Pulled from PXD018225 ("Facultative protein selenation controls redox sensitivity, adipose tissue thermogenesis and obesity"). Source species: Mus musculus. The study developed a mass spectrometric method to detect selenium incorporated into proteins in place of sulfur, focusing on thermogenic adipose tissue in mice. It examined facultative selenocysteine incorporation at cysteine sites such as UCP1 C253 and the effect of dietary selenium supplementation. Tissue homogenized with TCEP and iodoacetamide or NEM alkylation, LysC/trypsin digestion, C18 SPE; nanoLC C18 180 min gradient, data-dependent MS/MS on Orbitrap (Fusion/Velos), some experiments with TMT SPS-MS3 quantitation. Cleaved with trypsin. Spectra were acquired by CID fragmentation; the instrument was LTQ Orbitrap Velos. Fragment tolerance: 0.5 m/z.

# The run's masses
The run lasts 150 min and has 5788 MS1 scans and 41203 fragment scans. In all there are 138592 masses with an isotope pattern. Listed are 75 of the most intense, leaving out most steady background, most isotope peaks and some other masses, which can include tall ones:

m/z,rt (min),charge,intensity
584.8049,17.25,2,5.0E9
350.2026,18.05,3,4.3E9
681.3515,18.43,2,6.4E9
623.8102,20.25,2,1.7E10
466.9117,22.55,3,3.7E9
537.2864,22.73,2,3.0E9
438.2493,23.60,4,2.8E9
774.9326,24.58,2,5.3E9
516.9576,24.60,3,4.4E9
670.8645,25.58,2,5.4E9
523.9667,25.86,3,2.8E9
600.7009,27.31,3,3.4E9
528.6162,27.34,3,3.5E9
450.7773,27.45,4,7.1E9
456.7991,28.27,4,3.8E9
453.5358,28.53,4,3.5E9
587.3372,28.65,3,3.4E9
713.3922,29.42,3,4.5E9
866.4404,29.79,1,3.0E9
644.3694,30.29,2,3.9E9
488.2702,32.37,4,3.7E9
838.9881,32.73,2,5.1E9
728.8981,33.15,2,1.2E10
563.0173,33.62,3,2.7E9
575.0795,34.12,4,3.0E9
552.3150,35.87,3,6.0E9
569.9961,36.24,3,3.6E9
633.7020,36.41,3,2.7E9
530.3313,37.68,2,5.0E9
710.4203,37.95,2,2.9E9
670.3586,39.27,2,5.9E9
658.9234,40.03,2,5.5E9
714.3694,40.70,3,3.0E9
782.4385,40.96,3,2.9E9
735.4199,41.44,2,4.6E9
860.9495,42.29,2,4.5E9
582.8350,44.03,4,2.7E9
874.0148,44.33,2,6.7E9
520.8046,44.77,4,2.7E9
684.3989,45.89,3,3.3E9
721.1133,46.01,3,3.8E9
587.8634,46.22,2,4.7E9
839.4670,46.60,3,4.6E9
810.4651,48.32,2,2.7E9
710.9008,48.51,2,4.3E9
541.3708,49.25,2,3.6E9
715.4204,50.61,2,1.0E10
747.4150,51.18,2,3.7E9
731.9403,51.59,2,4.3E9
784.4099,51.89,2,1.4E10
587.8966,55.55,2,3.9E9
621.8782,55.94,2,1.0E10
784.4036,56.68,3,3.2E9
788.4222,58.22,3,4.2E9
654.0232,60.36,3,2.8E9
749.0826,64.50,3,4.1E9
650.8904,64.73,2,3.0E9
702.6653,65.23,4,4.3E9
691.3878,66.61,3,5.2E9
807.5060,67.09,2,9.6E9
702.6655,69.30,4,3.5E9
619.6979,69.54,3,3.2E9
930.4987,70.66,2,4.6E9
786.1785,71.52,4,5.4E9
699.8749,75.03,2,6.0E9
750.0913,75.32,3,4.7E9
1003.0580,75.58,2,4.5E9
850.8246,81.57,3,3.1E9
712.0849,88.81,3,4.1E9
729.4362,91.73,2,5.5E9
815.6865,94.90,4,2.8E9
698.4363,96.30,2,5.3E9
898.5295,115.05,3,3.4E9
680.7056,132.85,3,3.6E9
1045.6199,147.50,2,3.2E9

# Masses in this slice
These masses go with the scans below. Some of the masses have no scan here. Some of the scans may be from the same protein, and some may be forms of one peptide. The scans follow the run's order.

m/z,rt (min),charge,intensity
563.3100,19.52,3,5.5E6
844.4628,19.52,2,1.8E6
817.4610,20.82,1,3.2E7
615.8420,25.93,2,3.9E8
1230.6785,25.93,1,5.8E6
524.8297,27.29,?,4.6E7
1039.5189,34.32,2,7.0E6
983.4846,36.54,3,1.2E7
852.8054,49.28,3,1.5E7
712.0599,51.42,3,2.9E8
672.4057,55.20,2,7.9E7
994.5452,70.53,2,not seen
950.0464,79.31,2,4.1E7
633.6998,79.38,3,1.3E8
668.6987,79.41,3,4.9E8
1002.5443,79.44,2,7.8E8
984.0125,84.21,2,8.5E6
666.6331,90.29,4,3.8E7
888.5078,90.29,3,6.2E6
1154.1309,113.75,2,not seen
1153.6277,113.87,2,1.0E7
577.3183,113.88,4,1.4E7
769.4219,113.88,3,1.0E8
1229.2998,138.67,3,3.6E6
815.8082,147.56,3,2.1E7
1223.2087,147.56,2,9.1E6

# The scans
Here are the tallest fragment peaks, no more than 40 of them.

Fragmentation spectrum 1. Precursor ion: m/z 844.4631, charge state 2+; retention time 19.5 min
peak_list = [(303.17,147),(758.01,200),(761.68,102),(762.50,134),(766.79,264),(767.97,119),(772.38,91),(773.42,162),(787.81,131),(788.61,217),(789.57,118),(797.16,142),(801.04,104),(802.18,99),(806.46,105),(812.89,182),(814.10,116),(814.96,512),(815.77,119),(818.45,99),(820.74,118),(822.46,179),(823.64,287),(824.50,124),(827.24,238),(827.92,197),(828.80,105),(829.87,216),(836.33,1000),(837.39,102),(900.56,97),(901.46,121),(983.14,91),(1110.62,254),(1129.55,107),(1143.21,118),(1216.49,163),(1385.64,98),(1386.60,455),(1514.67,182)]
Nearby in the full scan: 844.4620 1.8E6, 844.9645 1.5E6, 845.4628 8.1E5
Assignments: 836.33 = prec-NH3++, 1110.62 = b7-H2O, 788.61 = b4, 303.17 = y2, 789.57 = b4 13C, 1385.64 = b9, 900.56 = y7
Assignment: (+229.16)-SRWEVLQQEQR
Est. probability: 90%
Close rivals: none
Source protein: RAB6-interacting golgin (Gorab, Q8BRM2)

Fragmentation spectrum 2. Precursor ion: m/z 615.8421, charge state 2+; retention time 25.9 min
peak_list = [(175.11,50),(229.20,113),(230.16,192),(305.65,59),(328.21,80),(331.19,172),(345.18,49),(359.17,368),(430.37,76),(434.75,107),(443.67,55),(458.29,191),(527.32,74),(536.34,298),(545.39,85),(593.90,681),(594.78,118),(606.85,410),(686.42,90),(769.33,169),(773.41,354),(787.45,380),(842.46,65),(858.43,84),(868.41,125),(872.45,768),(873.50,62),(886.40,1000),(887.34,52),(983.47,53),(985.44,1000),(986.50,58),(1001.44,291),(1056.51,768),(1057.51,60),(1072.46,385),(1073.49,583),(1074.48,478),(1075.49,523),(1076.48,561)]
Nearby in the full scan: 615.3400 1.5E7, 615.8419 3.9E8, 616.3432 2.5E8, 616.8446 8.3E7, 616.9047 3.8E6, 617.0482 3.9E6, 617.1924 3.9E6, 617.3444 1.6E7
Assignments: 985.44 = b6, 886.40 = b5, 872.45 = y7, 1056.51 = b7, 606.85 = prec-H2O++, 787.45 = b4, 359.17 = b1, 773.41 = y6, 458.29 = b2, 331.19 = a1, 769.33 = b4-H2O, 868.41 = b5-H2O, 229.20 = y2-NH3, 686.42 = b3, 545.39 = y5, 858.43 = a5, 328.21 = y3-NH3, 430.37 = a2, 527.32 = y5-H2O, 873.50 = y7 13C, 1057.51 = b7 13C, 986.50 = b6 13C, 887.34 = b5 13C, 175.11 = y1, 345.18 = y3
Assignment: (+229.16)-EVC(+125.05)TVVAR
Est. probability: 99%
Close rivals: none
Source protein: Hexokinase-2 (Hk2, O08528)

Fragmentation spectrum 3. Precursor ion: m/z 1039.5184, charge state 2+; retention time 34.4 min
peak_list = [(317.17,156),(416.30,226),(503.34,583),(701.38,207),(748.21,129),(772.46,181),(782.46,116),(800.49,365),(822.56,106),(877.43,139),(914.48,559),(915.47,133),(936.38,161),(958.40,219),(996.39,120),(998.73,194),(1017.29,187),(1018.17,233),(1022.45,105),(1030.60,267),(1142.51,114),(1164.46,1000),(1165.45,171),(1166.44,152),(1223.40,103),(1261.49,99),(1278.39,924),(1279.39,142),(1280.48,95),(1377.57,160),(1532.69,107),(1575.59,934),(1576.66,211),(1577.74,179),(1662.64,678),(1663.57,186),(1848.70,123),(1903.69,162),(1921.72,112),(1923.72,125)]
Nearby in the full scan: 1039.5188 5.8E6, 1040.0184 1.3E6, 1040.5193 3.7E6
Assignments: 1164.46 = y10, 1575.59 = y14, 1278.39 = y11, 1662.64 = y15, 503.34 = b3, 914.48 = b7, 800.49 = b6, 1030.60 = prec-H2O++, 416.30 = b2, 1576.66 = y14 13C, 701.38 = b5, 1663.57 = y15 13C, 772.46 = a6, 1165.45 = y10 13C, 1903.69 = b16, 936.38 = y8, 1377.57 = y12, 317.17 = b1, 1279.39 = y11 13C, 915.47 = b7 13C, 748.21 = y6, 782.46 = b6-H2O, 1142.51 = b9, 1532.69 = b13, 1261.49 = y11-NH3
Assignment: (+229.16)-SVSPTVNPMSTAMQNER
Est. probability: 99%
Close rivals: none
Source protein: Bone morphogenetic protein receptor type-2 (Bmpr2, O35607)

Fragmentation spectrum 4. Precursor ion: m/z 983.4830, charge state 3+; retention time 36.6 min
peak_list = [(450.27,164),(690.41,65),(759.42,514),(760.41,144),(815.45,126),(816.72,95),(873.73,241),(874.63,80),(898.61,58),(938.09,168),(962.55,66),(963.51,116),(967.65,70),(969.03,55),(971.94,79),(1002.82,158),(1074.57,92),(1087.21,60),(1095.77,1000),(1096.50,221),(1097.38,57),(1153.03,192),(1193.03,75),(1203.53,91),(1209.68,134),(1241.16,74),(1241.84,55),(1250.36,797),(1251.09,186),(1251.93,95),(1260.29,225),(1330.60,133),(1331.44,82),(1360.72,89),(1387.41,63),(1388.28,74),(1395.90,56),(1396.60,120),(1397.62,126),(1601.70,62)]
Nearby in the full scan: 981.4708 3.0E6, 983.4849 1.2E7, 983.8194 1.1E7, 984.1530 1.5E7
Assignments: 1095.77 = y20++, 1250.36 = b21++ or y11, 759.42 = b5, 873.73 = y16++, 1260.29 = y23++, 1153.03 = y21++, 1251.09 = y23-H2O++, 938.09 = y17++, 450.27 = y4, 1002.82 = y18++, 760.41 = b5 13C, 1209.68 = y22++, 1330.60 = y12-NH3, 963.51 = y9-H2O, 816.72 = y15++ or b6, 1074.57 = b8, 1203.53 = b9, 1331.44 = y12-NH3 13C, 1193.03 = b20++, 1241.16 = b21-H2O++, 1601.70 = b13
Assignment: (+229.16)-SLTLDGEEENGQVPLREASEDTSSR
Est. probability: 99%
Close rivals: none
Source protein: Eukaryotic translation initiation factor 2D (Eif2d, Q61211)

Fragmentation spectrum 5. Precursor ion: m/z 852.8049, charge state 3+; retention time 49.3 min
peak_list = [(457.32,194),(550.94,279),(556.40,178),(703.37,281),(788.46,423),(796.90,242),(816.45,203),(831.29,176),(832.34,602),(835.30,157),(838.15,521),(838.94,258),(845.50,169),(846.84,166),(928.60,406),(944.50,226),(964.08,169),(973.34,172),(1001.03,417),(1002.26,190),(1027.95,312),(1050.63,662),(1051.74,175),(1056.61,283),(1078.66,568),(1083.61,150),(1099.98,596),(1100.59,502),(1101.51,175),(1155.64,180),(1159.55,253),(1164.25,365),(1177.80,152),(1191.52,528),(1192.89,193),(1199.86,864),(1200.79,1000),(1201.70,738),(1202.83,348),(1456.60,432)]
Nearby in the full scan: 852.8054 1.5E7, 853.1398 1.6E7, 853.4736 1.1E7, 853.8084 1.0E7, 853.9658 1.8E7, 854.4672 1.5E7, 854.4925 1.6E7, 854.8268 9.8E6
Assignments: 1050.63 = y18++, 1099.98 = y19++, 1078.66 = b17++, 1191.52 = b19++, 1100.59 = b7, 1456.60 = y13, 788.46 = a5, 1001.03 = y17++, 928.60 = b14++, 1027.95 = b16++, 703.37 = b4, 550.94 = b7++, 1159.55 = y10, 944.50 = b6, 816.45 = b5, 457.32 = b2, 556.40 = b3, 1101.51 = b7 13C, 973.34 = y9, 964.08 = b15++, 846.84 = prec-H2O+++, 1083.61 = b7-NH3
Assignment: (+229.16)-QVVFLQRPVTWNSAAQTPER
Est. probability: 99%
Close rivals: none
Source protein: Raftlin-2 (Rftn2, Q8CHX7)

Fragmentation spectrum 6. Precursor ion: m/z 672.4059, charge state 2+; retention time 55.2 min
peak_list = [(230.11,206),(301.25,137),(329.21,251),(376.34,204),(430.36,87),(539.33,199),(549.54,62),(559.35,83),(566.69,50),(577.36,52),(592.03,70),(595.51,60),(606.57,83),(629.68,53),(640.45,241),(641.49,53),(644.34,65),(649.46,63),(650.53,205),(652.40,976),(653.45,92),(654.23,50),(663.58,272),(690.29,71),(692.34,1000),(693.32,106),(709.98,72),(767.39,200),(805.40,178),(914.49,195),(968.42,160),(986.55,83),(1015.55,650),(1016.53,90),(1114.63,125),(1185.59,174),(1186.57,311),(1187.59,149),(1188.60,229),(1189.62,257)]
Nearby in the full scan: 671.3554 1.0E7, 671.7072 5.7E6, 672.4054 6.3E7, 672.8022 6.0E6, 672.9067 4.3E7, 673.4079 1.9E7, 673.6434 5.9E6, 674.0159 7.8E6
Assignments: 692.34 = b4, 652.40 = y3, 1015.55 = y6, 663.58 = prec-H2O++, 329.21 = b1, 376.34 = y1, 767.39 = y4, 539.33 = y2, 914.49 = y5, 805.40 = b5, 968.42 = b6, 301.25 = a1, 693.32 = b4 13C, 653.45 = y3 13C, 1016.53 = y6 13C, 430.36 = b2, 559.35 = b3-H2O, 577.36 = b3
Assignment: (+229.16)-VTFDLYK(+229.16)
Est. probability: 99%
Close rivals: none
Source protein: Lipid transferase CIDEC (Cidec, P56198)

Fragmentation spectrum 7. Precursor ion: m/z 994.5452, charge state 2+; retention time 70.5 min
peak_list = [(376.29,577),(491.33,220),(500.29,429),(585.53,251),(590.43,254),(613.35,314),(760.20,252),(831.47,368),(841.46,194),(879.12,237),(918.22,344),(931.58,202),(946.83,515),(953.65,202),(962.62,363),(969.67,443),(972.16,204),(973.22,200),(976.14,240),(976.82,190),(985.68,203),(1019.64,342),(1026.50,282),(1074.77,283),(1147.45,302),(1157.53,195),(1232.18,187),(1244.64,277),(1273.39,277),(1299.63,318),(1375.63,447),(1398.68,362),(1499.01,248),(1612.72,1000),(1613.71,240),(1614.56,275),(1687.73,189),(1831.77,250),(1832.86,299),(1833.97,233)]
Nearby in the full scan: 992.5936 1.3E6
Assignments: 1612.72 = b14, 376.29 = y1, 1375.63 = y11, 969.67 = b7, 500.29 = b3, 831.47 = y6, 962.62 = y7, 1398.68 = b12, 1019.64 = y8, 1299.63 = b11, 613.35 = b4, 1147.45 = y10, 1026.50 = b8, 590.43 = y3, 1613.71 = b14 13C, 491.33 = y2, 985.68 = prec-H2O++, 1157.53 = b9, 841.46 = b5, 1687.73 = y14
Assignment: (+229.16)-AAQLC(+125.05)GAGMAAVVDK(+229.16)
Est. probability: 99%
Close rivals: none
Source protein: Hexokinase-2 (Hk2, O08528)

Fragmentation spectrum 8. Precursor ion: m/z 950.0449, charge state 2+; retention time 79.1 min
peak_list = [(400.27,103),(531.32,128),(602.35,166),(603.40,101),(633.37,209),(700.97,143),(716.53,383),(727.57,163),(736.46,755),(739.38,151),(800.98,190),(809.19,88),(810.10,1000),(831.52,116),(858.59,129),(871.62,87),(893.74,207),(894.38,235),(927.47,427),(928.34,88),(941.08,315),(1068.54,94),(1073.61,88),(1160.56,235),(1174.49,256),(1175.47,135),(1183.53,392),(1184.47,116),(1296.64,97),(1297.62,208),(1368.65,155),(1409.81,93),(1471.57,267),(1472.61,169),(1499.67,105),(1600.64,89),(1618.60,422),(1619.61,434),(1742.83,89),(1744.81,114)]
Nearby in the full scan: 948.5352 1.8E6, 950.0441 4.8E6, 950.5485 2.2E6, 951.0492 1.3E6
Assignments: 1183.53 = b9, 716.53 = y4, 941.08 = prec-H2O++, 1160.56 = y8, 1297.62 = y9, 602.35 = b4, 1368.65 = y10, 739.38 = b5, 531.32 = b3, 1184.47 = b9 13C, 831.52 = y5, 1499.67 = y11, 400.27 = b2, 1296.64 = b10, 1068.54 = b8, 1409.81 = b11, 1073.61 = y7
Assignment: (+229.16)-GIMAHSLEDLLNK(+229.16)
Est. probability: 99%
Close rivals: none
Source protein: Lipid transferase CIDEC (Cidec, P56198)

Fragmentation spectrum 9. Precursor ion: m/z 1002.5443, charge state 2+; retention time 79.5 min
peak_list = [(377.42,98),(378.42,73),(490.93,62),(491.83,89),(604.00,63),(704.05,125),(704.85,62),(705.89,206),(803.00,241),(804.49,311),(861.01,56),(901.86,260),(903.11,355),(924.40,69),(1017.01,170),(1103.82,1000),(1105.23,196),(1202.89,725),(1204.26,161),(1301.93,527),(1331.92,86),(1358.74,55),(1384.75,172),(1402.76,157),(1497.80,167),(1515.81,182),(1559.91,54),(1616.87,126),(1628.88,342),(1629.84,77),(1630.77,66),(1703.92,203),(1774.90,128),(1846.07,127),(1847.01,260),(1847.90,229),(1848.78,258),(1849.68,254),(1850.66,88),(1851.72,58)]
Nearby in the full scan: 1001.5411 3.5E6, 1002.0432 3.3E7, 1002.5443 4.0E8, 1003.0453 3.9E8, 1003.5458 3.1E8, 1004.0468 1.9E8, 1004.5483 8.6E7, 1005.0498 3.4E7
Assignments: 1103.82 = b8, 1202.89 = y9, 1301.93 = b10, 1628.88 = b13, 901.86 = y6, 803.00 = y5, 1703.92 = y13, 1515.81 = b12, 1384.75 = b11-H2O, 1017.01 = y7, 1497.80 = b12-H2O, 1402.76 = b11, 1616.87 = y12, 1331.92 = y10, 1629.84 = b13 13C, 1559.91 = y11
Assignment: (+229.16)-ASGC(+125.05)EGEDVVTLLK(+229.16)
Est. probability: 99%
Close rivals: none
Source protein: Hexokinase-2 (Hk2, O08528)

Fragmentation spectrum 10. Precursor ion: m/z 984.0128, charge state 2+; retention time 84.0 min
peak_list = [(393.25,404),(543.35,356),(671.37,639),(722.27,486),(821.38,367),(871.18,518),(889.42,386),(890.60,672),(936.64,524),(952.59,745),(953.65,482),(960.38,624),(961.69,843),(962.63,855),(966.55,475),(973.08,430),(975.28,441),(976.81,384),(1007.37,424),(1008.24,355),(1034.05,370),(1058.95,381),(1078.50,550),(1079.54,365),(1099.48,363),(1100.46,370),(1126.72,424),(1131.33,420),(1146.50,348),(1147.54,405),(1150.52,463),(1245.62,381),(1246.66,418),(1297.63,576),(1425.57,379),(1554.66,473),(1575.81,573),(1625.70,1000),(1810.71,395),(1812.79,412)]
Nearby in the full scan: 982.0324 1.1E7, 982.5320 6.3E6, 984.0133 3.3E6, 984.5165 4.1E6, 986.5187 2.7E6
Assignments: 671.37 = b4, 960.38 = b7, 1078.50 = y10, 722.27 = y6, 975.28 = prec-H2O++, 1007.37 = y9, 393.25 = y3, 889.42 = b6, 1245.62 = b10, 821.38 = y7, 1079.54 = y10 13C, 543.35 = b3, 1146.50 = b9
Assignment: (+229.16)-LAEQFAAGEVLTDMSR
Est. probability: 90%
Close rivals: none
Source protein: Serine/threonine-protein kinase VRK1 (Vrk1, Q80X41)

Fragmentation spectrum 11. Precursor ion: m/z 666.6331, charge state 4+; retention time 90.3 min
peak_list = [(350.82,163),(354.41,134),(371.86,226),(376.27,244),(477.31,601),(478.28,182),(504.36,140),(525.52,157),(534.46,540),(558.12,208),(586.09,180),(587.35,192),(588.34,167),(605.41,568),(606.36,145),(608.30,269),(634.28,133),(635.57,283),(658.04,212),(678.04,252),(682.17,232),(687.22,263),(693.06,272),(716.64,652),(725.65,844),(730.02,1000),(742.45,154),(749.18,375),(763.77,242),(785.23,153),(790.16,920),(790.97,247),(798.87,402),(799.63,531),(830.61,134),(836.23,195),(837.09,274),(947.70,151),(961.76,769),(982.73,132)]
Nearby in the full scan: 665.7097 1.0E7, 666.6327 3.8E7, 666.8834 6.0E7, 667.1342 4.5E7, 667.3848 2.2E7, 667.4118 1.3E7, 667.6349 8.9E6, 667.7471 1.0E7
Assignments: 730.02 = b14+++, 790.16 = b10-H2O++, 725.65 = b9++, 961.76 = b12++, 477.31 = y2, 605.41 = y3, 534.46 = y6++, 798.87 = b10++, 608.30 = b7++ or y7++, 687.22 = b13+++ or y15-H2O+++, 376.27 = y1, 682.17 = b8++, 371.86 = y4++, 558.12 = b6++, 587.35 = b1 or y3-H2O, 478.28 = y2 13C, 350.82 = b2++, 742.45 = y4, 606.36 = y3 13C, 982.73 = y14++
Assignment: (+229.16)-K(+229.16)LPLGFTFSFPC(+125.05)HQTK(+229.16)
Est. probability: 99%
Close rivals: none
Source protein: Hexokinase-2 (Hk2, O08528)

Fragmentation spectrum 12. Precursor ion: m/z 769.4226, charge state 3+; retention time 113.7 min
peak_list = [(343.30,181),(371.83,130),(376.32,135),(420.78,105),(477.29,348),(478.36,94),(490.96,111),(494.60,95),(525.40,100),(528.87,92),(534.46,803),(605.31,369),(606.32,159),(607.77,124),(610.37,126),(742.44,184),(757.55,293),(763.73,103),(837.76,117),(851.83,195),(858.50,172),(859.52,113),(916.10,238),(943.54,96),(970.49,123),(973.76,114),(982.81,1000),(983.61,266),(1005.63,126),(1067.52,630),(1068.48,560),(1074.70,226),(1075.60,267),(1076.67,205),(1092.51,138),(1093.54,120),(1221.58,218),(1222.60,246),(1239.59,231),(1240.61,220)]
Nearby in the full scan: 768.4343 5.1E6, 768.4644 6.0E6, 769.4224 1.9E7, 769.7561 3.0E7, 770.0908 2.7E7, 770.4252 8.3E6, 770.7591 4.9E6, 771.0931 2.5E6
Compared with scan 11, the neutral mass is about 357.26 Da lighter. Shared peaks include that scan's y1, y2, y3, y4, y4++, y6++ and y14++.
Assignments: 982.81 = y14++, 534.46 = y6++, 1067.52 = y6, 605.31 = y3, 477.29 = y2, 757.55 = b5, 1239.59 = b9, 1240.61 = b9 13C, 851.83 = b12++, 742.44 = y4, 343.30 = b1, 858.50 = b6, 606.32 = y3 13C, 1092.51 = b8, 376.32 = y1, 371.83 = y4++, 610.37 = b4, 1005.63 = b7, 607.77 = y7++, 970.49 = y5, 1093.54 = b8 13C, 859.52 = b6 13C, 763.73 = prec-H2O+++, 525.40 = a3, 478.36 = y2 13C
Assignment: (+229.16)-LPLGFTFSFPC(+125.05)HQTK(+229.16)
Est. probability: 99%
Close rivals: none
Source protein: Hexokinase-2 (Hk2, O08528)

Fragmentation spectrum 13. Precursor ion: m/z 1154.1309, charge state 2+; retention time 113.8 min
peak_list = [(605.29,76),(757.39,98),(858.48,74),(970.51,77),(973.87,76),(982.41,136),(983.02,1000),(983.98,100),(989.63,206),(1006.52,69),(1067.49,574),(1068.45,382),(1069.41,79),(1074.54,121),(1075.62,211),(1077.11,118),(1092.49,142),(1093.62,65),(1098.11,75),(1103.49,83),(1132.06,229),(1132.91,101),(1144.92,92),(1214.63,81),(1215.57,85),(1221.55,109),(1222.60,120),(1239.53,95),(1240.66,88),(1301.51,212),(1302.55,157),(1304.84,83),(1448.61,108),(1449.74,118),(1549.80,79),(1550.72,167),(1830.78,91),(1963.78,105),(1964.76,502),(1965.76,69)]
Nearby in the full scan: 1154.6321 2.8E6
Assignments: 1067.49 = y6, 1068.45 = y6 13C, 1301.51 = y8, 1302.55 = y8 13C, 1092.49 = b8, 982.41 = y14++, 1074.54 = b8-H2O, 1449.74 = y9 13C, 1221.55 = b9-H2O, 1448.61 = y9, 1963.78 = y14, 757.39 = b5, 1239.53 = b9, 1240.66 = b9 13C, 1214.63 = y7, 1549.80 = y10, 970.51 = y5, 605.29 = y3, 858.48 = b6, 1093.62 = b8 13C
Assignment: (+229.16)-LPLGFTFSFPC(+125.05)HQTK(+229.16) at M+1
Est. probability: 99%
Close rivals: none
Source protein: Hexokinase-2 (Hk2, O08528)

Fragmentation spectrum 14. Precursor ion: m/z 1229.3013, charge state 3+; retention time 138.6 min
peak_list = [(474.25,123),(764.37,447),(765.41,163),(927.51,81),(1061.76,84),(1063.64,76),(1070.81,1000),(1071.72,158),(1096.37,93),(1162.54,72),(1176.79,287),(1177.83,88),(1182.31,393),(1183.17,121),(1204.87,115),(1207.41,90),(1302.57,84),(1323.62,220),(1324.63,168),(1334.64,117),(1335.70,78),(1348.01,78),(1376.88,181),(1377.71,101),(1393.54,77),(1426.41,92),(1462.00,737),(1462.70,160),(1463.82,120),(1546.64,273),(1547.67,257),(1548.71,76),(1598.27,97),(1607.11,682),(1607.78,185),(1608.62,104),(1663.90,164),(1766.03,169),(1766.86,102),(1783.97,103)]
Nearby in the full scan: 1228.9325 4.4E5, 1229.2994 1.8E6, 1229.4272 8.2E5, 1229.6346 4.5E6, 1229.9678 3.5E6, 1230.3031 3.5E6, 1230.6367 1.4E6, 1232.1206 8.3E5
Assignments: 1070.81 = y18++, 1462.00 = b22++, 1607.11 = y27++, 764.37 = y7, 1182.31 = b17++, 1176.79 = y20++, 1546.64 = b11 or b24++, 1323.62 = y12, 1376.88 = y23++, 1324.63 = y12 13C, 765.41 = y7 13C, 474.25 = b2, 1334.64 = b9, 1598.27 = y27-NH3++ or y27-H2O++, 1096.37 = b15++, 1426.41 = y24++, 1061.76 = y18-H2O++, 927.51 = y15++, 1348.01 = b20++, 1335.70 = b9 13C, 1063.64 = y10, 1162.54 = b7
Assignment: (+229.16)-MLPTYVC(+125.05)ATPDGTEK(+229.16)GDFLALDLGGTNFR
Est. probability: 90%
Close rivals: none
Source protein: Hexokinase-2 (Hk2, O08528)

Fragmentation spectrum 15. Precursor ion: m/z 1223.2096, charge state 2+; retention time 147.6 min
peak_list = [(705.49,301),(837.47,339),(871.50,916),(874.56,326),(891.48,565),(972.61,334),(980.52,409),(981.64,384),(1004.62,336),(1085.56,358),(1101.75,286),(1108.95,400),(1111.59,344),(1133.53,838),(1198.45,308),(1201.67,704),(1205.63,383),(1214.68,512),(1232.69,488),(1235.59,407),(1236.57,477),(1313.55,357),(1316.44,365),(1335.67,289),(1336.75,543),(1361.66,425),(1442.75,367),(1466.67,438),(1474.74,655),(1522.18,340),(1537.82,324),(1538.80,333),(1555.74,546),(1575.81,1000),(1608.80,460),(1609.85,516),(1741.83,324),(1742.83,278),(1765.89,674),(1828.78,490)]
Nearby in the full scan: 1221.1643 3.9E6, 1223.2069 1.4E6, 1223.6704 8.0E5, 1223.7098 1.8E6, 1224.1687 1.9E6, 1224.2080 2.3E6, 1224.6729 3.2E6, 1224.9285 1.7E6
Assignments: 1609.85 = y14 13C, 1608.80 = y14, 1466.67 = y12, 837.47 = b7, 1538.80 = y13 13C, 1741.83 = b16, 1537.82 = y13, 1335.67 = y11, 1742.83 = b16 13C
Assignment: (+229.16)-APVAIGVAAMSTAQMLASGLK(+229.16)
Est. probability: 90%
Close rivals: none
Source protein: Eukaryotic translation initiation factor 2D (Eif2d, Q61211)

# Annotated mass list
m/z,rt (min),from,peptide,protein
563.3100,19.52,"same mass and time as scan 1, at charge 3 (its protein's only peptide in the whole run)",(+229.16)-SRWEVLQQEQR,Gorab (rests on one peptide)
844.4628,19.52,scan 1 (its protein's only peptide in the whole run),(+229.16)-SRWEVLQQEQR,Gorab (rests on one peptide)
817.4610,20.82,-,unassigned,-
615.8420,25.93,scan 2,(+229.16)-EVC(+125.05)TVVAR,Hk2
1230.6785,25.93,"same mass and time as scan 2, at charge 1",(+229.16)-EVC(+125.05)TVVAR,Hk2
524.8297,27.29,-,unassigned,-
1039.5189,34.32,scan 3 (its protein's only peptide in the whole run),(+229.16)-SVSPTVNPMSTAMQNER,Bmpr2 (rests on one peptide)
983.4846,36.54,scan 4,(+229.16)-SLTLDGEEENGQVPLREASEDTSSR,Eif2d
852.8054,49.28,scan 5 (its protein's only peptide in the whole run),(+229.16)-QVVFLQRPVTWNSAAQTPER,Rftn2 (rests on one peptide)
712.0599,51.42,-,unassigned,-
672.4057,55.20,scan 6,(+229.16)-VTFDLYK(+229.16),Cidec
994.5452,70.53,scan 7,(+229.16)-AAQLC(+125.05)GAGMAAVVDK(+229.16),Hk2
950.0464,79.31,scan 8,(+229.16)-GIMAHSLEDLLNK(+229.16),Cidec
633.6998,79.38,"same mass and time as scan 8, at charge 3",(+229.16)-GIMAHSLEDLLNK(+229.16),Cidec
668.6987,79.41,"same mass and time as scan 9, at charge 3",(+229.16)-ASGC(+125.05)EGEDVVTLLK(+229.16),Hk2
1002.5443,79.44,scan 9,(+229.16)-ASGC(+125.05)EGEDVVTLLK(+229.16),Hk2
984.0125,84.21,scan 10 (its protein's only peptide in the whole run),(+229.16)-LAEQFAAGEVLTDMSR,Vrk1 (rests on one peptide)
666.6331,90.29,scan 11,(+229.16)-K(+229.16)LPLGFTFSFPC(+125.05)HQTK(+229.16),Hk2
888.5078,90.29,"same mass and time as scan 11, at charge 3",(+229.16)-K(+229.16)LPLGFTFSFPC(+125.05)HQTK(+229.16),Hk2
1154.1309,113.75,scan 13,(+229.16)-LPLGFTFSFPC(+125.05)HQTK(+229.16) at M+1,Hk2
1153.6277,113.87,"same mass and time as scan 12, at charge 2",(+229.16)-LPLGFTFSFPC(+125.05)HQTK(+229.16),Hk2
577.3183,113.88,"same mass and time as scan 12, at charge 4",(+229.16)-LPLGFTFSFPC(+125.05)HQTK(+229.16),Hk2
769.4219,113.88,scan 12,(+229.16)-LPLGFTFSFPC(+125.05)HQTK(+229.16),Hk2
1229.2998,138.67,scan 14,(+229.16)-MLPTYVC(+125.05)ATPDGTEK(+229.16)GDFLALDLGGTNFR,Hk2
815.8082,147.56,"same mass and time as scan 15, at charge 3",(+229.16)-APVAIGVAAMSTAQMLASGLK(+229.16),Eif2d
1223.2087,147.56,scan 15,(+229.16)-APVAIGVAAMSTAQMLASGLK(+229.16),Eif2d

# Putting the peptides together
- Scans 2, 7, 9, 11, 12, 13 and 14: 6 peptides of Hexokinase-2 (Hk2, O08528). These scans cover residues 147-162, 511-539, 625-638, 821-828 and 830-844 of its 917 residues.
- Scans 4 and 15: 2 peptides of Eukaryotic translation initiation factor 2D (Eif2d, Q61211). These scans cover residues 142-162 and 211-235 of its 570 residues.
- Scans 6 and 8: 2 peptides of Lipid transferase CIDEC (Cidec, P56198). These scans cover residues 57-69 and 144-150 of its 239 residues.